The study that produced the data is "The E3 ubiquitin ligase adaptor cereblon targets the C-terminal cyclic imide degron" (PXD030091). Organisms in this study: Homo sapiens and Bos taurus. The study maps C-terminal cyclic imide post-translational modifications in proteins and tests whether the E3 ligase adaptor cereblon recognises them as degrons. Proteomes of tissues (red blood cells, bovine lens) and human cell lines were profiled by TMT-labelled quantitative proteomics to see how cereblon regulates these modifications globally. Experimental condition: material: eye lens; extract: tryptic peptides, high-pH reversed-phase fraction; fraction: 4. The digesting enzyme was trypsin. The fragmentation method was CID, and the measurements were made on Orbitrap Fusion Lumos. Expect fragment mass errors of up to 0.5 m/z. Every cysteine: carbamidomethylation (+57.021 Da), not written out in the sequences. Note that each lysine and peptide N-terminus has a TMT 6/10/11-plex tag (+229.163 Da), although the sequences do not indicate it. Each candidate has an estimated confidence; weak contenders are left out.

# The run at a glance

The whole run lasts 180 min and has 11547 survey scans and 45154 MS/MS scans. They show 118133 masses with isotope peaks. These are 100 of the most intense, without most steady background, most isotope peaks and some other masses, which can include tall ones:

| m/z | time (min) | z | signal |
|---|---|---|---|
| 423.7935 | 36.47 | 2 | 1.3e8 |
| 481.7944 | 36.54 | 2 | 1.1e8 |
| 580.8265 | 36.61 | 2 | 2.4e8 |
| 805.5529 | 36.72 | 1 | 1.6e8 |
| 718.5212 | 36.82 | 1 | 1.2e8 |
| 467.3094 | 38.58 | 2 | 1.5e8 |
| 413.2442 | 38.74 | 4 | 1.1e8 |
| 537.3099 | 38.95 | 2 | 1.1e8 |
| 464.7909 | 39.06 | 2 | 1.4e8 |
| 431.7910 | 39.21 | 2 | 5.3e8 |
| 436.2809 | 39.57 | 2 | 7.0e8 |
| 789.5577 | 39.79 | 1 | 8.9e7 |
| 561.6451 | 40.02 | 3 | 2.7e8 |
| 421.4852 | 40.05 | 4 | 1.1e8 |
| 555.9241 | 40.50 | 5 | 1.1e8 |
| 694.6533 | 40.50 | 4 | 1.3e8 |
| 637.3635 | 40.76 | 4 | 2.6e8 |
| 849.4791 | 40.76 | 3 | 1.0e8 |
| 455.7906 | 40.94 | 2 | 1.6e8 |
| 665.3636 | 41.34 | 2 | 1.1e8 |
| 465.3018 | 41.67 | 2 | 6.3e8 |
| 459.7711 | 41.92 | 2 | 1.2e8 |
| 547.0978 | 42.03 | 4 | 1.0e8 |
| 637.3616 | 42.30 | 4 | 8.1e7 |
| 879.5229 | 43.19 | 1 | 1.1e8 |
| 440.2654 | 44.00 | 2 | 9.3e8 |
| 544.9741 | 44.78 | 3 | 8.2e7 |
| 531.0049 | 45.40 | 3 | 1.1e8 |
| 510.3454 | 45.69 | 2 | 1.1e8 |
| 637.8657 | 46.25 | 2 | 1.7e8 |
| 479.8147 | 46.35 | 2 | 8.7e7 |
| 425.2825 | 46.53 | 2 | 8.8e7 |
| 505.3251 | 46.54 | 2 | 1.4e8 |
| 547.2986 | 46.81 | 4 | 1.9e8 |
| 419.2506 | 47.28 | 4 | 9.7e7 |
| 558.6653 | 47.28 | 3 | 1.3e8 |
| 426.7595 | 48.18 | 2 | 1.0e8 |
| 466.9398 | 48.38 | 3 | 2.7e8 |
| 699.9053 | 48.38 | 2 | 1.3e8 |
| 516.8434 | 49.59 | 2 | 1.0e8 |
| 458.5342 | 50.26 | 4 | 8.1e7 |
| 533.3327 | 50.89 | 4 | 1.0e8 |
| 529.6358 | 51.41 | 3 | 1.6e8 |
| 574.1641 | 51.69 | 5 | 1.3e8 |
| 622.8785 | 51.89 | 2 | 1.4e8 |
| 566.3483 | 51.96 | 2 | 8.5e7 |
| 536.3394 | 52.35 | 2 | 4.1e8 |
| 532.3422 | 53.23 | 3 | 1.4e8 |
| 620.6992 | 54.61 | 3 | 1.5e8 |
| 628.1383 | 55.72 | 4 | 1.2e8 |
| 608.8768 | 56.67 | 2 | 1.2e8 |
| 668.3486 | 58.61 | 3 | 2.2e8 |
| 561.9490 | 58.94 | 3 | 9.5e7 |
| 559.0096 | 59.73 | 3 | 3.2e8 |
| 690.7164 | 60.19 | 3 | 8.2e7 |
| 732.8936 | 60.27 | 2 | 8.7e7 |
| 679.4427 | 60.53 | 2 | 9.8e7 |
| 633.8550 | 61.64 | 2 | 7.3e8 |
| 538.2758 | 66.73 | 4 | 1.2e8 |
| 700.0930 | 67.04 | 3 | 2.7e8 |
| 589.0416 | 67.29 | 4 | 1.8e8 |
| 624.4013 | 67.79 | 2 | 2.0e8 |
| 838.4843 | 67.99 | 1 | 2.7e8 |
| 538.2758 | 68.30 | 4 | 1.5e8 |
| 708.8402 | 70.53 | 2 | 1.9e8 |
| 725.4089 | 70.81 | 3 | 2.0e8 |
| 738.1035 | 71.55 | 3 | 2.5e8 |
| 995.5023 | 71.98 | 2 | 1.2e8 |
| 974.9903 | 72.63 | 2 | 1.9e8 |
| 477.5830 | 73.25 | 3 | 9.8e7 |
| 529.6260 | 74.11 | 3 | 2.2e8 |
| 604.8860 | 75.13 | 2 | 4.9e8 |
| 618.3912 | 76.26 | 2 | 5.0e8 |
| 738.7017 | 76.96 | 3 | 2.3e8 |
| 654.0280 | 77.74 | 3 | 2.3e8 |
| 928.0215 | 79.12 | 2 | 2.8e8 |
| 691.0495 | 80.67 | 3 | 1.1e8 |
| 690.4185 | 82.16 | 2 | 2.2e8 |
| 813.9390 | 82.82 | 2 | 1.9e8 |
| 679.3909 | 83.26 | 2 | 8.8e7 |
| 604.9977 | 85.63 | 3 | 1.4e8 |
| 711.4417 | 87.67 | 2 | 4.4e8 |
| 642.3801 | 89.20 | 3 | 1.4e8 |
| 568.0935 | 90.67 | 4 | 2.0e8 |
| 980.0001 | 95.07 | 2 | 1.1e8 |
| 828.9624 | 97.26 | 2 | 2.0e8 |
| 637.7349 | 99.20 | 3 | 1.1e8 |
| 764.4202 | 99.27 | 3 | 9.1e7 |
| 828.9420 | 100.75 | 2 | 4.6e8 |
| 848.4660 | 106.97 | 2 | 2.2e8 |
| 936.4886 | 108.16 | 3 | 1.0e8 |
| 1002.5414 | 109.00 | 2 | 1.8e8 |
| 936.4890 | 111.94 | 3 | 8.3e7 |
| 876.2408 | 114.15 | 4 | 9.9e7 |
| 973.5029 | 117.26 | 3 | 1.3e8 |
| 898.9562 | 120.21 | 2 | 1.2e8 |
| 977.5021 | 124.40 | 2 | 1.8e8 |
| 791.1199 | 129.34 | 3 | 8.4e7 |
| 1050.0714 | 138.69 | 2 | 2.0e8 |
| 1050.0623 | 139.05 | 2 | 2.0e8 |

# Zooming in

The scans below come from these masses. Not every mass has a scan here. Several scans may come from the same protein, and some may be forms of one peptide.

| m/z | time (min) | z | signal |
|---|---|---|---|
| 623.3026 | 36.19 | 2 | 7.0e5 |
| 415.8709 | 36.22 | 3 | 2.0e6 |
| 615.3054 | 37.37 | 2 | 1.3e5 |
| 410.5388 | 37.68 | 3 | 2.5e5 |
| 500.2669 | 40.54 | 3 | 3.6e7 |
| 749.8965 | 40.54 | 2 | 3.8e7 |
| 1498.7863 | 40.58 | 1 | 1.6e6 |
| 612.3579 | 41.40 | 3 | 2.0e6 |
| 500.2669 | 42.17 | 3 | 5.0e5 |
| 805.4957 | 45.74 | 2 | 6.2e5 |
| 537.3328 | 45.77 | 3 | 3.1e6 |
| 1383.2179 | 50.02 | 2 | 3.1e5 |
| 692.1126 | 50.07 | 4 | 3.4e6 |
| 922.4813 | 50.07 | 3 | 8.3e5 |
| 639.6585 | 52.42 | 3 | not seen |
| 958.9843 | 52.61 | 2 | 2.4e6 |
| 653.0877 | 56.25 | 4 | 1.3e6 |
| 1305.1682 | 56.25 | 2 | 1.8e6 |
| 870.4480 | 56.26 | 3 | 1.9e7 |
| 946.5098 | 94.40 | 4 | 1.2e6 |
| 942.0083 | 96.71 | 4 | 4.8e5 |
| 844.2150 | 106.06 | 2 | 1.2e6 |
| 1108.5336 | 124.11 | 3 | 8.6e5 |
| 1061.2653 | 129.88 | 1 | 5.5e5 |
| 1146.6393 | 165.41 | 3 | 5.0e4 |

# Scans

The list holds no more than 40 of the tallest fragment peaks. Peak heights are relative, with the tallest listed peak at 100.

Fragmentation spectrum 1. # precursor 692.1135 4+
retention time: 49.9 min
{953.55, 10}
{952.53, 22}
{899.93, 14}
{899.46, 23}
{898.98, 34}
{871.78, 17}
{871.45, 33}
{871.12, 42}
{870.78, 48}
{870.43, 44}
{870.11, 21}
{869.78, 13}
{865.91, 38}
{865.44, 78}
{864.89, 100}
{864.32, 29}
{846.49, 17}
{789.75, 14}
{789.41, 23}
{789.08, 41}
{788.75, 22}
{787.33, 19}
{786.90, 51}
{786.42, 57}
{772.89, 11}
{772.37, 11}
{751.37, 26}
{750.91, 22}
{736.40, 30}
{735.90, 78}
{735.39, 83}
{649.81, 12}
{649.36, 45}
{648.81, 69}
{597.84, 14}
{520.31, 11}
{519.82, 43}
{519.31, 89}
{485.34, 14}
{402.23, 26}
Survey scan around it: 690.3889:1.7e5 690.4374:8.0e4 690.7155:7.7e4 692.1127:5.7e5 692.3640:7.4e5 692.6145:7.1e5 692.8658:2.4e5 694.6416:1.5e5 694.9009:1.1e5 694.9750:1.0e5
Candidates:
  GDYKDSGDFGAPQPQVQSVRR (confidence 90%)
Annotated peaks:
| m/z | ion |
|---|---|
| 597.84 | y10^2 |
| 735.39 | y13^2 |
| 864.89 | y16^2 |
| 789.08 | y19^3 |
| 402.23 | b2 |
| 519.31 | b5^2 |
| 648.81 | b8^2 |
| 751.37 | b10^2 |
| 786.42 | b11^2 |
| 898.98 | b13^2 |
| 952.53 | y8-NH3 |
| 953.55 | y8-NH3 M+1 |

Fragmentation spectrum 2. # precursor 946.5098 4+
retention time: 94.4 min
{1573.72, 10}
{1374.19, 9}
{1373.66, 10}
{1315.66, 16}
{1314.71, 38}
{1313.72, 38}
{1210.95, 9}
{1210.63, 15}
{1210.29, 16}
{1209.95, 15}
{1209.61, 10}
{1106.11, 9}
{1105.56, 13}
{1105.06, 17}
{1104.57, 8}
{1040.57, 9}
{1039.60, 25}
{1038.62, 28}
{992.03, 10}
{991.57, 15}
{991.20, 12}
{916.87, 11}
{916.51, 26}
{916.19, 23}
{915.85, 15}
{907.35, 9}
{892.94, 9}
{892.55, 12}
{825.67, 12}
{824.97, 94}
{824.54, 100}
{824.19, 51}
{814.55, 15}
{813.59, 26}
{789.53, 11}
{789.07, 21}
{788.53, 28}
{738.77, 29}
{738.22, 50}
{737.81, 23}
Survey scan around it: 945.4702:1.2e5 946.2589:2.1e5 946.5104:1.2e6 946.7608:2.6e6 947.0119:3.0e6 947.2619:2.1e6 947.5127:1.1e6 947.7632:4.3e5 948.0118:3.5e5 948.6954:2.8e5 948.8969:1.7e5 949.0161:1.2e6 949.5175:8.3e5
Candidates:
  GLQYLLEKGDYKDSGDFGAPQPQVQSVR (confidence 60%)
Annotated peaks:
| m/z | ion |
|---|---|
| 813.59 | y7 |
| 1038.62 | y9 |
| 1313.72 | y12 |
| 1105.06 | y18^2 |
| 824.54 | b16^3 |
| 1373.66 | b19^2 |
| 916.19 | b19^3 |
| 991.20 | b21^3 |
| 814.55 | y7 M+1 |
| 1314.71 | y12 M+1 |

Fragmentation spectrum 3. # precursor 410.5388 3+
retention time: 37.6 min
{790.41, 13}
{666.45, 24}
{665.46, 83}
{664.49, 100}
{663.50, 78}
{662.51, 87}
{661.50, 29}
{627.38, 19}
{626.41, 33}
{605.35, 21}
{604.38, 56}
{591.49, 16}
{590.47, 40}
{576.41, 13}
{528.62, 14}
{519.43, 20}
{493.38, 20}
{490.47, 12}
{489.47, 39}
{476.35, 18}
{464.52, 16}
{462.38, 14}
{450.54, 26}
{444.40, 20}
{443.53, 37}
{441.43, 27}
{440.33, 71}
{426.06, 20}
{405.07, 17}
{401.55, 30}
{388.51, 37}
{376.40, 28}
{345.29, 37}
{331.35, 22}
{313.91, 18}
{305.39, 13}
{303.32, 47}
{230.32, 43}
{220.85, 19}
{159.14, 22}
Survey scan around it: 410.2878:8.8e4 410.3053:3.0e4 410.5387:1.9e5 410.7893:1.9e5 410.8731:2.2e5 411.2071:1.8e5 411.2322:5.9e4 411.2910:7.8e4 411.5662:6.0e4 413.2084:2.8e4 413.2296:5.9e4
Candidates:
  DMQWHQR (confidence 99%)
Annotated peaks:
| m/z | ion |
|---|---|
| 303.32 | y2 |
| 440.33 | y3 |
| 220.85 | y3^2 |
| 626.41 | y4 |
| 313.91 | y4^2 |
| 443.53 | y6^2 |
| 345.29 | b1 |
| 476.35 | b2 |
| 604.38 | b3 |
| 790.41 | b4 |
| 464.52 | b5^2 |
| 528.62 | b6^2 |
| 519.43 | b6-H2O^2 |
| 576.41 | a3 |
| 159.14 | imm W |
| 441.43 | y3 M+1 |
| 605.35 | b3 M+1 |

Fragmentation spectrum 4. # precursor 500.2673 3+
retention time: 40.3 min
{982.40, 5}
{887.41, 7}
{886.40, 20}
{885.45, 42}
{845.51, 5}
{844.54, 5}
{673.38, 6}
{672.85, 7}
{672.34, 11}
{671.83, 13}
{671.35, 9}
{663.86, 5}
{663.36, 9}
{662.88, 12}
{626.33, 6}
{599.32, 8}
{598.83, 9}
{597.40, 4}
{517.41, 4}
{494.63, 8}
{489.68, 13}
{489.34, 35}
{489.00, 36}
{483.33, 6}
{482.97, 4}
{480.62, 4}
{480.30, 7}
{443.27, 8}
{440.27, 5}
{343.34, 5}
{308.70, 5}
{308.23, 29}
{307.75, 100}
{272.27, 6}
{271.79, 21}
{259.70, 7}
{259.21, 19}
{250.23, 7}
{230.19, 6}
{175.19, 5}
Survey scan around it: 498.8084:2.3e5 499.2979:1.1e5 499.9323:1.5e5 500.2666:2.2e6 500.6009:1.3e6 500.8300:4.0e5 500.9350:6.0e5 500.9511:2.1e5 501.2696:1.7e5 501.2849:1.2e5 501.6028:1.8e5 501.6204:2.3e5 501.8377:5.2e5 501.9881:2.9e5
Compared with scan 3, this peptide measures about 269.19 Da heavier. Shared peaks include that scan's y3, y4 and y6^2. Shifted by that mass, divided by the ion's charge: that scan's b5^2 to 598.83 (b7^2 here), b6^2 to 662.88 (b8^2 here).
Candidates:
  IRDMQWHQR (confidence 99%)
Annotated peaks:
| m/z | ion |
|---|---|
| 175.19 | y1 |
| 440.27 | y3 |
| 626.33 | y4 |
| 885.45 | y6 |
| 443.27 | y6^2 |
| 343.34 | b1 |
| 250.23 | b2^2 |
| 307.75 | b3^2 |
| 598.83 | b7^2 |
| 662.88 | b8^2 |
| 982.40 | y7-H2O |
| 597.40 | b3-NH3 |
| 886.40 | y6 M+1 |

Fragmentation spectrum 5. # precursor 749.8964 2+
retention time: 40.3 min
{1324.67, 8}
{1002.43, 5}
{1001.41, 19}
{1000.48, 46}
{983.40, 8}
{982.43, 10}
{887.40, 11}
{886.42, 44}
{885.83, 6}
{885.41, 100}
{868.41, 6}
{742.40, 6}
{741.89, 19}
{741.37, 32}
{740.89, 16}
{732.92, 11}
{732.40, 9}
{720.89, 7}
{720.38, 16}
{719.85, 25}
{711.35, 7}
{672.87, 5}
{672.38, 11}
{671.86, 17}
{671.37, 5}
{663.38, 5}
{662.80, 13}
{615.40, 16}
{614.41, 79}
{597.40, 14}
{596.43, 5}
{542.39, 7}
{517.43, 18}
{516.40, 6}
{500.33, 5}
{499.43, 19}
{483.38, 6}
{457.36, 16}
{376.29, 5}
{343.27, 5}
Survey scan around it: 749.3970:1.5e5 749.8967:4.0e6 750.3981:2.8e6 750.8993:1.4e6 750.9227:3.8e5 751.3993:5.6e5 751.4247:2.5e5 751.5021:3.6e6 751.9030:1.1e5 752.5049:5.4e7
The same neutral mass as scan 4, at another charge and at about the same time. The peaks in common include scan 4's b1, b8^2 and y6.
Candidates:
  IRDMQWHQR (confidence 98%)
Annotated peaks:
| m/z | ion |
|---|---|
| 885.41 | y6 |
| 1000.48 | y7 |
| 343.27 | b1 |
| 499.43 | b2 |
| 614.41 | b3 |
| 1324.67 | b8 |
| 662.80 | b8^2 |
| 868.41 | y6-NH3 |
| 982.43 | y7-H2O |
| 596.43 | b3-H2O |
| 597.40 | b3-NH3 |
| 741.37 | prec-H2O^2 |
| 500.33 | b2 M+1 |
| 615.40 | b3 M+1 |
| 1001.41 | y7 M+1 |

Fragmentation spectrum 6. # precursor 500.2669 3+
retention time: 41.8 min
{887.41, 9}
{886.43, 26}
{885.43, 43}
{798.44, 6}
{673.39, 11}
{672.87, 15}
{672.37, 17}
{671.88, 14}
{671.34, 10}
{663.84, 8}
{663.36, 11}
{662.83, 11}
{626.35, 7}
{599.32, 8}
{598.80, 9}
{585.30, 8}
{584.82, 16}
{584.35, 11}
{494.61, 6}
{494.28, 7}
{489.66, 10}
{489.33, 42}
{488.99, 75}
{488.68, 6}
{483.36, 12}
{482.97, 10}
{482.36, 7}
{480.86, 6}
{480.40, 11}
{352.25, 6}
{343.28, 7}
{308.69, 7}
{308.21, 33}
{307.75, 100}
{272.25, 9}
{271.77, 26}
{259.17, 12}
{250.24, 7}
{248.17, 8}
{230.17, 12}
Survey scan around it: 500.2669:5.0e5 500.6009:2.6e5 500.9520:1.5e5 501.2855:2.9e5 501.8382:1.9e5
The same neutral mass as scan 5, at another charge, but 2 min later. The peaks in common include scan 5's b1, b8^2 and y6.
Candidates:
  IRDMQWHQR (confidence 95%)
Annotated peaks:
| m/z | ion |
|---|---|
| 626.35 | y4 |
| 885.43 | y6 |
| 343.28 | b1 |
| 250.24 | b2^2 |
| 307.75 | b3^2 |
| 598.80 | b7^2 |
| 662.83 | b8^2 |
| 482.36 | b2-NH3 |
| 494.28 | prec-H2O^3 |
| 886.43 | y6 M+1 |

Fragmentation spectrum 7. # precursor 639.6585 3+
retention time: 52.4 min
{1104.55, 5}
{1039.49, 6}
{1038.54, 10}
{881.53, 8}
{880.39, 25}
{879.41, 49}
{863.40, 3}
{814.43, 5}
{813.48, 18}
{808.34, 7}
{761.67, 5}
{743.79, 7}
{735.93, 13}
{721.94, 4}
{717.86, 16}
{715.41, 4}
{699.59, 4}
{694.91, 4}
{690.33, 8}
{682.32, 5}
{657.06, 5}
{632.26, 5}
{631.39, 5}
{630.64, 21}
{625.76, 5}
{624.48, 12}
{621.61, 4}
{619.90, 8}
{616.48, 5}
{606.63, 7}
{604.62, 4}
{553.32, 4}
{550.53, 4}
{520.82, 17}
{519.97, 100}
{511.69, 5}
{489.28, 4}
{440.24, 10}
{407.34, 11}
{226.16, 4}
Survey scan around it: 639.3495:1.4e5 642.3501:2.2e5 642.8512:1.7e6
Candidates:
  DSGDFGAPQPQVQSVR (confidence 90%)
Annotated peaks:
| m/z | ion |
|---|---|
| 813.48 | y7 |
| 407.34 | y7^2 |
| 1038.54 | y9 |
| 519.97 | y9^2 |
| 808.34 | b6 |
| 879.41 | b7 |
| 440.24 | b7^2 |
| 1104.55 | b9 |
| 814.43 | y7 M+1 |
| 880.39 | b7 M+1 |
| 1039.49 | y9 M+1 |

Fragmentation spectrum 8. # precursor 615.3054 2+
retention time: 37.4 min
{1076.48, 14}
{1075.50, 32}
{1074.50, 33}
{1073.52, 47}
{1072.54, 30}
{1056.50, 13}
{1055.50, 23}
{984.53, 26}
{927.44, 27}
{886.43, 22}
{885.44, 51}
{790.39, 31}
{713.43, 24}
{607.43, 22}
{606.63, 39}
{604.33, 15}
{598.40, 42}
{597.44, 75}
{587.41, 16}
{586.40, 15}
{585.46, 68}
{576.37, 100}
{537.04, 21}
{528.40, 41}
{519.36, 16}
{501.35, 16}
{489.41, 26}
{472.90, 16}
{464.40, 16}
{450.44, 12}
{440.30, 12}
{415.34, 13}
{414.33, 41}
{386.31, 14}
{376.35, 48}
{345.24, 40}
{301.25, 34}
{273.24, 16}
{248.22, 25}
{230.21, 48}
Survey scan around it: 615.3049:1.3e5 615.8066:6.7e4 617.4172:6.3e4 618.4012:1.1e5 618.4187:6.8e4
The same neutral mass as scan 3, at another charge and at about the same time. Shared peaks include that scan's b1, b3, b4, b5^2, b6^2 and y3.
Candidates:
  DMQWHQR (confidence 95%)
Annotated peaks:
| m/z | ion |
|---|---|
| 440.30 | y3 |
| 885.44 | y6 |
| 345.24 | b1 |
| 604.33 | b3 |
| 790.39 | b4 |
| 927.44 | b5 |
| 464.40 | b5^2 |
| 1055.50 | b6 |
| 528.40 | b6^2 |
| 587.41 | b3-NH3 |
| 576.37 | a3 |
| 606.63 | prec-H2O^2 |
| 886.43 | y6 M+1 |
| 1056.50 | b6 M+1 |

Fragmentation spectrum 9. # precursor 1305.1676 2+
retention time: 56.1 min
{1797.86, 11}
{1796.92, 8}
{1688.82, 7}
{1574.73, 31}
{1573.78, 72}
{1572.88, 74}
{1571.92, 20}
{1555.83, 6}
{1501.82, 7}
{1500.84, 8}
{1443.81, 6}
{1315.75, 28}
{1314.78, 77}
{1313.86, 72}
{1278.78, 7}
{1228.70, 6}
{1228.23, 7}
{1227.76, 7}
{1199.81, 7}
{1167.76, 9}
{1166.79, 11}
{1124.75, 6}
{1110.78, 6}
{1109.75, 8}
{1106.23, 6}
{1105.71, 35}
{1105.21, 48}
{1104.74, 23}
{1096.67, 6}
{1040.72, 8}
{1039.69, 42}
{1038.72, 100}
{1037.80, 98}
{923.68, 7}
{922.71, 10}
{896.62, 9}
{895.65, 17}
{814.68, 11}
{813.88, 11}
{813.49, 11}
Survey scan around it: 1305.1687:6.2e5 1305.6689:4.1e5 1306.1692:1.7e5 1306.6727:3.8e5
Relative to scan 7, this peptide measures about 692.37 Da heavier. The peaks in common include scan 7's y7 and y9. Moved by the same mass: scan 7's b6 to 1500.84 (b10 here), b7 to 1571.92 (b11 here), b9 to 1796.92 (b13 here).
Candidates:
  GDYKDSGDFGAPQPQVQSVR (confidence 90%)
Annotated peaks:
| m/z | ion |
|---|---|
| 813.49 | y7 |
| 1038.72 | y9 |
| 1109.75 | y10 |
| 1166.79 | y11 |
| 1313.86 | y12 |
| 1572.88 | y15 |
| 1104.74 | y18^2 |
| 922.71 | b4 |
| 1037.80 | b5 |
| 1124.75 | b6 |
| 1443.81 | b9 |
| 1500.84 | b10 |
| 1571.92 | b11 |
| 1796.92 | b13 |
| 1555.83 | y15-NH3 |
| 1278.78 | b8-H2O |
| 1096.67 | a6 |
| 1039.69 | y9 M+1 |
| 1110.78 | y10 M+1 |
| 1167.76 | y11 M+1 |
| 1501.82 | b10 M+1 |
| 1573.78 | y15 M+1 |

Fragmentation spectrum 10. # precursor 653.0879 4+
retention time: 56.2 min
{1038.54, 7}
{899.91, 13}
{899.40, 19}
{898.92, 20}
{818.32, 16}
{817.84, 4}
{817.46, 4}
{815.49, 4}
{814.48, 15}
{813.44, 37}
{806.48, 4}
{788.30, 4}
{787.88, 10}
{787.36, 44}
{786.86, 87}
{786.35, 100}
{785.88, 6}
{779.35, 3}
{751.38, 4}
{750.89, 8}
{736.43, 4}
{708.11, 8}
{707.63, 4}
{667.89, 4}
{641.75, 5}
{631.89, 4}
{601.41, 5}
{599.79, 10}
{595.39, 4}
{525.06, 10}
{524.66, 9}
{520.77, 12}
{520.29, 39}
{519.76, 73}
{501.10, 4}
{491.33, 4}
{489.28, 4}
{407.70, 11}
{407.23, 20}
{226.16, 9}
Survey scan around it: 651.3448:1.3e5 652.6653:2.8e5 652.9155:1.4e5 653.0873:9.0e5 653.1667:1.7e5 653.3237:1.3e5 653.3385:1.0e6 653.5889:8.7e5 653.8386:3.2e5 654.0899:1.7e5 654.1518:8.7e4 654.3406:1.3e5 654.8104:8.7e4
Compared with scan 1, the neutral mass is about 156.10 Da lighter. Recurring here: that scan's b10^2, b11^2 and b13^2.
Candidates:
  GDYKDSGDFGAPQPQVQSVR (confidence 90%)
Annotated peaks:
| m/z | ion |
|---|---|
| 489.28 | y4 |
| 813.44 | y7 |
| 407.23 | y7^2 |
| 1038.54 | y9 |
| 750.89 | b10^2 |
| 786.35 | b11^2 |
| 898.92 | b13^2 |
| 519.76 | y9^2 or b5^2 |
| 814.48 | y7 M+1 |

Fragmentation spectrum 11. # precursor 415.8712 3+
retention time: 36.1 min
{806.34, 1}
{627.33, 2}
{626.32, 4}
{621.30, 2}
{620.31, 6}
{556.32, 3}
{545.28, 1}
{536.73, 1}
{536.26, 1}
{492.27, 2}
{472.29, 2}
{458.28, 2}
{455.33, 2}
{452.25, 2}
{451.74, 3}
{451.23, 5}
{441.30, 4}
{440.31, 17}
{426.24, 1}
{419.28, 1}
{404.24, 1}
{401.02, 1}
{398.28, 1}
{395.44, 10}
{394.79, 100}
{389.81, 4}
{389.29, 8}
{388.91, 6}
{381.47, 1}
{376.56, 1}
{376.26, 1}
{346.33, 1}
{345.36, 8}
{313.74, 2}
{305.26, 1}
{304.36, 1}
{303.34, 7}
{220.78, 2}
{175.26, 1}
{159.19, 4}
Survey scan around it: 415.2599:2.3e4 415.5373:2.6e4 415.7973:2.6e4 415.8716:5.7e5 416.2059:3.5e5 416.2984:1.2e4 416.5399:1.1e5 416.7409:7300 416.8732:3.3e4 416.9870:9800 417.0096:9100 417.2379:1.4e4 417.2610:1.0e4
Relative to scan 8, this peptide measures about 16.00 Da heavier. The peaks in common include scan 8's b1 and y3. Shifted by that mass: scan 8's b3 to 620.31.
Candidates:
  DM(ox)QWHQR (confidence 99%)
Annotated peaks:
| m/z | ion |
|---|---|
| 303.34 | y2 |
| 440.31 | y3 |
| 220.78 | y3^2 |
| 626.32 | y4 |
| 451.23 | y6^2 |
| 345.36 | b1 |
| 492.27 | b2 |
| 620.31 | b3 |
| 394.79 | b4-H2O^2 |
| 159.19 | imm W |
| 441.30 | y3 M+1 |
| 621.30 | b3 M+1 |
| 627.33 | y4 M+1 |

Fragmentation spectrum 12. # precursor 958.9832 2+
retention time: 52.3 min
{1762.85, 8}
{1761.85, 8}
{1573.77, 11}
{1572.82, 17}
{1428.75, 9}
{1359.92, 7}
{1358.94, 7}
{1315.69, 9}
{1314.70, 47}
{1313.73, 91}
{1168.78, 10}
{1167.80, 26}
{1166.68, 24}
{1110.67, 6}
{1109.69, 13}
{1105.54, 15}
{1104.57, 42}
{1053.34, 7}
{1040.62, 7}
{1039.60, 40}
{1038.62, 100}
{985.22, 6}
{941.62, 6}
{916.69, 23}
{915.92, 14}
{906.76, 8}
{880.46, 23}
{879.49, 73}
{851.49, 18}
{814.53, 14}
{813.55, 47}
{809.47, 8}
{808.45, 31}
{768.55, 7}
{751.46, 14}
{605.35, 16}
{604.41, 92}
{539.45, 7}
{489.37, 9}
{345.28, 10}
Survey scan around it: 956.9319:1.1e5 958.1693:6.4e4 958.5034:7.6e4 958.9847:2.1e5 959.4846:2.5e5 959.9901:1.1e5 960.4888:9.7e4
The same neutral mass as scan 7, at another charge and at about the same time. The peaks in common include scan 7's b6, b7, b9, y7 and y9.
Candidates:
  DSGDFGAPQPQVQSVR (confidence 99%)
Annotated peaks:
| m/z | ion |
|---|---|
| 813.55 | y7 |
| 941.62 | y8 |
| 1038.62 | y9 |
| 1109.69 | y10 |
| 1166.68 | y11 |
| 1313.73 | y12 |
| 1572.82 | y15 |
| 345.28 | b1 |
| 604.41 | b4 |
| 751.46 | b5 |
| 808.45 | b6 |
| 879.49 | b7 |
| 1104.57 | b9 |
| 851.49 | a7 |
| 489.37 | y4 or b3 |
| 1428.75 | y13 or b12 |
| 605.35 | b4 M+1 |
| 809.47 | b6 M+1 |
| 814.53 | y7 M+1 |
| 880.46 | b7 M+1 |
| 1039.60 | y9 M+1 |
| 1105.54 | b9 M+1 |
| 1110.67 | y10 M+1 |
| 1314.70 | y12 M+1 |
| 1573.77 | y15 M+1 |

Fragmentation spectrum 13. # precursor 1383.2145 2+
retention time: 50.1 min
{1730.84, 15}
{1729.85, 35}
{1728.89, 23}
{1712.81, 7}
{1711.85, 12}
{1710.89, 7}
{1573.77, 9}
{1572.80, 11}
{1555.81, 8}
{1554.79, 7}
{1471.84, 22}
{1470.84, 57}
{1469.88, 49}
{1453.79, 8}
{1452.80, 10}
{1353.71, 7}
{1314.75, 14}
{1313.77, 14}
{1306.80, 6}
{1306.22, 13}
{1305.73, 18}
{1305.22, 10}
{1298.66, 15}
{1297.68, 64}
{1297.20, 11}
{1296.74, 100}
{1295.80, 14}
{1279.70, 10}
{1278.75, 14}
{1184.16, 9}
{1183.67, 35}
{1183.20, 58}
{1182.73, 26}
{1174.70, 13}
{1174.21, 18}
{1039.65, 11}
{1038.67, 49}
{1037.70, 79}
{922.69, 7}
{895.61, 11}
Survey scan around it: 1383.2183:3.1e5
Relative to scan 9, the neutral mass is about 156.09 Da heavier. Recurring here: scan 9's b4 and b5. Moved by the same mass, divided by the ion's charge: that scan's y12 to 1469.88 (y13 here), y15 to 1728.89 (y16 here), y18^2 to 1182.73 (y19^2 here).
Candidates:
  GDYKDSGDFGAPQPQVQSVRR (confidence 90%)
Annotated peaks:
| m/z | ion |
|---|---|
| 1469.88 | y13 |
| 1728.89 | y16 |
| 1182.73 | y19^2 |
| 922.69 | b4 |
| 1037.70 | b5 |
| 1296.74 | b8 |
| 1305.73 | y12-NH3 |
| 1452.80 | y13-NH3 |
| 1710.89 | y16-H2O |
| 1711.85 | y16-NH3 |
| 1278.75 | b8-H2O |
| 1554.79 | b11-NH3 |
| 1038.67 | b5 M+1 |
| 1453.79 | y13-NH3 M+1 |
| 1555.81 | b11-NH3 M+1 |
| 1712.81 | y16-NH3 M+1 |

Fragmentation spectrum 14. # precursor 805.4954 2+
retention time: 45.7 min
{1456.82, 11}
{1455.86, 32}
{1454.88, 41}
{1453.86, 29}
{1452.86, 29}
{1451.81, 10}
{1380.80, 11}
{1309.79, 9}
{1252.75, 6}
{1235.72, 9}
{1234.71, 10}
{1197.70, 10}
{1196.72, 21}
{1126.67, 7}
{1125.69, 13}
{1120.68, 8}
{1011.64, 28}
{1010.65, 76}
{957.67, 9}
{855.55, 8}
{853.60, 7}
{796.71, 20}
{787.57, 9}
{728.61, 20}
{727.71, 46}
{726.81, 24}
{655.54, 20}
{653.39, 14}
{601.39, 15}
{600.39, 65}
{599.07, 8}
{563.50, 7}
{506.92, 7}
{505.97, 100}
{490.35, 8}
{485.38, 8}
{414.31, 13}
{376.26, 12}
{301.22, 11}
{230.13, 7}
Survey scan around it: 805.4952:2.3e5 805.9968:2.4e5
Candidates:
  AIADKYNK (confidence 99%)
Annotated peaks:
| m/z | ion |
|---|---|
| 376.26 | y1 |
| 490.35 | y2 |
| 653.39 | y3 |
| 1010.65 | y4 |
| 505.97 | y4^2 |
| 1125.69 | y5 |
| 563.50 | y5^2 |
| 1196.72 | y6 |
| 599.07 | y6^2 |
| 1309.79 | y7 |
| 655.54 | y7^2 |
| 301.22 | b1 |
| 414.31 | b2 |
| 485.38 | b3 |
| 600.39 | b4 |
| 957.67 | b5 |
| 1120.68 | b6 |
| 1234.71 | b7 |
| 796.71 | prec-H2O^2 |
| 601.39 | b4 M+1 |
| 1011.64 | y4 M+1 |
| 1126.67 | y5 M+1 |
| 1197.70 | y6 M+1 |
| 1235.72 | b7 M+1 |

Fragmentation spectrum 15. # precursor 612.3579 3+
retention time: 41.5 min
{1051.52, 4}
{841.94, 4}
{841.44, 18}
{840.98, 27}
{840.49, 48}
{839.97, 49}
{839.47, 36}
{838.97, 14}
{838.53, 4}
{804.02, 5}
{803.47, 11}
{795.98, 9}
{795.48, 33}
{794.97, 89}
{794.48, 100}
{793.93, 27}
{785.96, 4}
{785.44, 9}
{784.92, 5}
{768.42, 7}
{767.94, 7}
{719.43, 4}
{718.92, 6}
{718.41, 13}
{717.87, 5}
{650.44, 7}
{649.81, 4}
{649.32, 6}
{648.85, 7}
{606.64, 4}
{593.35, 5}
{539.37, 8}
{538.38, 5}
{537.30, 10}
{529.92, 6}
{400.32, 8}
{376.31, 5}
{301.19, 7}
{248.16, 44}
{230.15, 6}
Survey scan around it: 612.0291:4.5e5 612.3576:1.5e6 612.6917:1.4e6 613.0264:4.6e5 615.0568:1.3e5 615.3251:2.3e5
Candidates:
  IPPPELPPDLPPPAR (confidence 60%)
Annotated peaks:
| m/z | ion |
|---|---|
| 650.44 | y6 |
| 593.35 | b9^2 |
| 537.30 | y5 or b3 |

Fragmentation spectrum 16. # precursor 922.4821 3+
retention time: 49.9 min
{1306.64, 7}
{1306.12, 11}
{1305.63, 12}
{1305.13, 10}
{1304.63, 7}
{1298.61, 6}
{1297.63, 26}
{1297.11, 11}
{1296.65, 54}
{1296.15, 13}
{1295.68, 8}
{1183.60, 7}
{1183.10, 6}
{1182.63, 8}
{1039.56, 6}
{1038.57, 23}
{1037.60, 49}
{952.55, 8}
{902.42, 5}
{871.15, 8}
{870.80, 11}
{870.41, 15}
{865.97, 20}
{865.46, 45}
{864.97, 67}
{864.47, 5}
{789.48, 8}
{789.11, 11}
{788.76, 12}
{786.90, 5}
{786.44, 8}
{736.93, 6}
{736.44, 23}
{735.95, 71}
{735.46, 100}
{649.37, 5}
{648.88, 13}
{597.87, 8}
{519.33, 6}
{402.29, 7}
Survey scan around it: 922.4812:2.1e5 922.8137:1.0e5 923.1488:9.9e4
The same neutral mass as scan 1, in a different charge state and at about the same time. The peaks in common include scan 1's b2, b5^2, b8^2, b11^2, y10^2, y13^2, y16^2 and y19^3.
Candidates:
  GDYKDSGDFGAPQPQVQSVRR (confidence 90%)
Annotated peaks:
| m/z | ion |
|---|---|
| 597.87 | y10^2 |
| 735.46 | y13^2 |
| 864.97 | y16^2 |
| 1182.63 | y19^2 |
| 788.76 | y19^3 |
| 402.29 | b2 |
| 1037.60 | b5 |
| 519.33 | b5^2 |
| 1296.65 | b8 |
| 648.88 | b8^2 |
| 786.44 | b11^2 |
| 1296.15 | b20^2 |
| 952.55 | y8-NH3 |
| 1305.63 | y12-NH3 |
| 1038.57 | b5 M+1 |

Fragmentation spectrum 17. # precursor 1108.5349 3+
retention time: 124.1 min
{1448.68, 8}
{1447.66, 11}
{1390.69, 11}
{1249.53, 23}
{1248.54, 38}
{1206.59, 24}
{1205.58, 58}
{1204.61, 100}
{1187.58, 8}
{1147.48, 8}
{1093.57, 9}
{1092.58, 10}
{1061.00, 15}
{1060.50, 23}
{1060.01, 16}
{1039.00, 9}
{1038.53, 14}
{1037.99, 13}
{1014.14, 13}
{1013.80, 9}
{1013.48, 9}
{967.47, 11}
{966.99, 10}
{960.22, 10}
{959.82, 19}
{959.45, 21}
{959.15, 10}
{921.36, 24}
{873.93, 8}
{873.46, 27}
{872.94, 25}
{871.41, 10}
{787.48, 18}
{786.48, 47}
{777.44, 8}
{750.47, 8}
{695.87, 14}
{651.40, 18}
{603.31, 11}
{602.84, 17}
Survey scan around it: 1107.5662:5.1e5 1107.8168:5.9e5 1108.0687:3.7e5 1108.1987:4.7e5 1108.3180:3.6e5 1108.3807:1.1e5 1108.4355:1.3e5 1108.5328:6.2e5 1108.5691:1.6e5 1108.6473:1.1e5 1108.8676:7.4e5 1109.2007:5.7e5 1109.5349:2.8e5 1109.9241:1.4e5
Candidates:
  TVCLPDGSFPSGSECHISGWGVTETGK (confidence 60%)
Annotated peaks:
| m/z | ion |
|---|---|
| 967.47 | y16^2 |
| 1060.01 | y18^2 |
| 1204.61 | y21^2 |
| 1390.69 | b11 |
| 1447.66 | b12 or y25^2 |

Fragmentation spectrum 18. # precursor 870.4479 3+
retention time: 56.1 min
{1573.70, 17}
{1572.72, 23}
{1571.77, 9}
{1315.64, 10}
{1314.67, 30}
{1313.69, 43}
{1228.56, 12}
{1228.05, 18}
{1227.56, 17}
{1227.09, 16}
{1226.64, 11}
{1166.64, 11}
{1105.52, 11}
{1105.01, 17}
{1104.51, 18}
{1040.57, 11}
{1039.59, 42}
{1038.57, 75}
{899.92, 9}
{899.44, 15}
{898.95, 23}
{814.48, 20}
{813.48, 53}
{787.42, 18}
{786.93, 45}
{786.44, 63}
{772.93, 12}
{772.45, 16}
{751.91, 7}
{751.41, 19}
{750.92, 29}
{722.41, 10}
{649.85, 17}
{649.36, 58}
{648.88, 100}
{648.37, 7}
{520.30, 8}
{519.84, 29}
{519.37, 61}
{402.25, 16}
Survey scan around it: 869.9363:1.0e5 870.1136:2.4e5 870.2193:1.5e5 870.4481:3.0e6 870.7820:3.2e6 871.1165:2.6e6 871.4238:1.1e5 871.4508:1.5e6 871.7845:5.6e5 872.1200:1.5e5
The same neutral mass as scan 10, in a different charge state and at about the same time. Shared peaks include scan 10's b10^2, b11^2, b13^2, y7 and y9.
Candidates:
  GDYKDSGDFGAPQPQVQSVR (confidence 90%)
Annotated peaks:
| m/z | ion |
|---|---|
| 813.48 | y7 |
| 1038.57 | y9 |
| 1166.64 | y11 |
| 1313.69 | y12 |
| 1572.72 | y15 |
| 1104.51 | y18^2 |
| 402.25 | b2 |
| 519.37 | b5^2 |
| 648.88 | b8^2 |
| 722.41 | b9^2 |
| 750.92 | b10^2 |
| 1571.77 | b11 |
| 786.44 | b11^2 |
| 898.95 | b13^2 |
| 648.37 | y12-H2O^2 |
| 814.48 | y7 M+1 |
| 1039.59 | y9 M+1 |
| 1314.67 | y12 M+1 |
| 1573.70 | y15 M+1 |

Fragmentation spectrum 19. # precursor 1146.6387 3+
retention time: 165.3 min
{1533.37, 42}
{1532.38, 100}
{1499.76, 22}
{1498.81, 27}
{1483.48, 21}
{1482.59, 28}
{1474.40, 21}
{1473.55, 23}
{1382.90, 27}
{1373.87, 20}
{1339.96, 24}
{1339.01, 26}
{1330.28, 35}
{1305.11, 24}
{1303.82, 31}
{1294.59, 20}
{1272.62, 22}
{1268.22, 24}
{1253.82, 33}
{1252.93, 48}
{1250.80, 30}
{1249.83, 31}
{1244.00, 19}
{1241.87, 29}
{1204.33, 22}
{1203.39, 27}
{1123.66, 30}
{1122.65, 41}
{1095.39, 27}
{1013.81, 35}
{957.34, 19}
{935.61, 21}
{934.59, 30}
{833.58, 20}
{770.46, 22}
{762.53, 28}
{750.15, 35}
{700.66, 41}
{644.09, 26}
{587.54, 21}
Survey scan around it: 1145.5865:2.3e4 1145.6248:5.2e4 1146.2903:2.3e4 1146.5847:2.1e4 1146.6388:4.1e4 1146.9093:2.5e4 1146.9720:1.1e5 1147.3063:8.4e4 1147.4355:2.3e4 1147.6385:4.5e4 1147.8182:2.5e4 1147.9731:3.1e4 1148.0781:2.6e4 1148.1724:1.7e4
Candidates:
  VSSEQEHFLIVPFGLLYSEVTASSLVK (confidence 99%)
Annotated peaks:
| m/z | ion |
|---|---|
| 762.53 | y5 |
| 833.58 | y6 |
| 934.59 | y7 |
| 1249.83 | y10 |
| 587.54 | b8^2 |
| 644.09 | b9^2 |
| 700.66 | b10^2 |
| 1498.81 | b11 |
| 750.15 | b11^2 |
| 957.34 | b15^2 |
| 1013.81 | b16^2 |
| 1095.39 | b17^2 |
| 1203.39 | b19^2 |
| 1252.93 | b20^2 |
| 1339.01 | b22^2 |
| 1482.59 | b25^2 |
| 1473.55 | b25-H2O^2 |
| 935.61 | y7 M+1 |
| 1250.80 | y10 M+1 |
| 1499.76 | b11 M+1 |

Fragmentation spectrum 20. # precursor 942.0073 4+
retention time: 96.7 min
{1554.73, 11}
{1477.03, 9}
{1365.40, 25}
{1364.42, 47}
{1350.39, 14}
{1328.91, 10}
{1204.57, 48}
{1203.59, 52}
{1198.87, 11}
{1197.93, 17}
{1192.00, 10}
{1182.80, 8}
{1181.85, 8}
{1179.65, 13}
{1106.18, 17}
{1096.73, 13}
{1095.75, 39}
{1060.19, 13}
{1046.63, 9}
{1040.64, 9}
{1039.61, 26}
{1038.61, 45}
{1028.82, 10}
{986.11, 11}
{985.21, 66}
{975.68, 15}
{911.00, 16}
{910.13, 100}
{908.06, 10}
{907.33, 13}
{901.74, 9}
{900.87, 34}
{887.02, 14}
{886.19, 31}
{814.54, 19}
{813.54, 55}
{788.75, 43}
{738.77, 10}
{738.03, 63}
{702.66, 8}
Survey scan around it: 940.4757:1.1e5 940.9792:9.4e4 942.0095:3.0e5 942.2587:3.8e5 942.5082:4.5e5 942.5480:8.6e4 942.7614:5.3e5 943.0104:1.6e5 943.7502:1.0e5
Candidates:
  GLQYLLEKGDYKDSGD(-h2o)FGAPQPQVQSVR (confidence 20%)
  GLQYLLEKGDYKDS(-h2o)GDFGAPQPQVQSVR (confidence 10%)
Annotated peaks (best match):
| m/z | ion |
|---|---|
| 813.54 | y7 |
| 1038.61 | y9 |
| 1554.73 | y15 |
| 1095.75 | y18^2 |
| 1181.85 | y20^2 |
| 907.33 | y21^3 |
| 1046.63 | b7 |
| 702.66 | b8^2 |
| 788.75 | b10^2 |
| 1106.18 | b13^2 |
| 1328.91 | b18^2 |
| 886.19 | b18^3 |
| 1364.42 | b19^2 |
| 910.13 | b19^3 |
| 1477.03 | b21^2 |
| 985.21 | b21^3 |
| 1060.19 | b23^3 |
| 1197.93 | b27^3 |
| 814.54 | y7 M+1 |
| 1039.61 | y9 M+1 |

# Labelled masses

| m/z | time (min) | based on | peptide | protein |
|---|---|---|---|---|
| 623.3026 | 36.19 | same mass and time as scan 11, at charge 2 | DM(ox)QWHQR | CRYBB2 |
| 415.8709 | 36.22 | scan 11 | DM(ox)QWHQR | CRYBB2 |
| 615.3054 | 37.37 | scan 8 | DMQWHQR | CRYBB2 |
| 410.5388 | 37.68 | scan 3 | DMQWHQR | CRYBB2 |
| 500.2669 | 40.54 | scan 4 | IRDMQWHQR | CRYBB2 |
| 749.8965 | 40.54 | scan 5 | IRDMQWHQR | CRYBB2 |
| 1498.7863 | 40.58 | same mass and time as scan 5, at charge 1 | IRDMQWHQR | CRYBB2 |
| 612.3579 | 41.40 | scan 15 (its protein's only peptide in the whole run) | IPPPELPPDLPPPAR (uncertain) | DENND4B, if the peptide is right (rests on one peptide) |
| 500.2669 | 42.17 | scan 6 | IRDMQWHQR | CRYBB2 |
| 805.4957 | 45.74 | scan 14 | AIADKYNK | AKR1B1 |
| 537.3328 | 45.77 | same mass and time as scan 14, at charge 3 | AIADKYNK | AKR1B1 |
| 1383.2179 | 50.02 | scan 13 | GDYKDSGDFGAPQPQVQSVRR | CRYBB2 |
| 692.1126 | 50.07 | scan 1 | GDYKDSGDFGAPQPQVQSVRR | CRYBB2 |
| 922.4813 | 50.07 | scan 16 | GDYKDSGDFGAPQPQVQSVRR | CRYBB2 |
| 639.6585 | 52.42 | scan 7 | DSGDFGAPQPQVQSVR | CRYBB2 |
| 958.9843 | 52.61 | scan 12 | DSGDFGAPQPQVQSVR | CRYBB2 |
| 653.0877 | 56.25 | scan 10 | GDYKDSGDFGAPQPQVQSVR | CRYBB2 |
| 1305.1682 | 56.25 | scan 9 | GDYKDSGDFGAPQPQVQSVR | CRYBB2 |
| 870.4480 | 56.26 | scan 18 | GDYKDSGDFGAPQPQVQSVR | CRYBB2 |
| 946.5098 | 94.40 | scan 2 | GLQYLLEKGDYKDSGDFGAPQPQVQSVR (uncertain) | CRYBB2, if the peptide is right |
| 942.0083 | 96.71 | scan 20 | GLQYLLEKGDYKDSGD(-h2o)FGAPQPQVQSVR (only a guess) | CRYBB2, if the peptide is right |
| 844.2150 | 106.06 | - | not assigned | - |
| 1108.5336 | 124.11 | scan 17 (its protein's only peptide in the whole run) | TVCLPDGSFPSGSECHISGWGVTETGK (uncertain) | HABP2, if the peptide is right (rests on one peptide) |
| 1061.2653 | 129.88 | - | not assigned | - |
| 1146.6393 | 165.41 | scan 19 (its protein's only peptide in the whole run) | VSSEQEHFLIVPFGLLYSEVTASSLVK | ADD1 (rests on one peptide) |

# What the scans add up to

- Scans 1, 3, 4, 5, 6, 7, 8, 9, 10, 11, 12, 13, 16 and 18: 5 peptides of Beta-crystallin B2 (CRYBB2, P02522). These scans cover residues 169-198 of its 205 residues. Scans 2 and 20 may belong here too.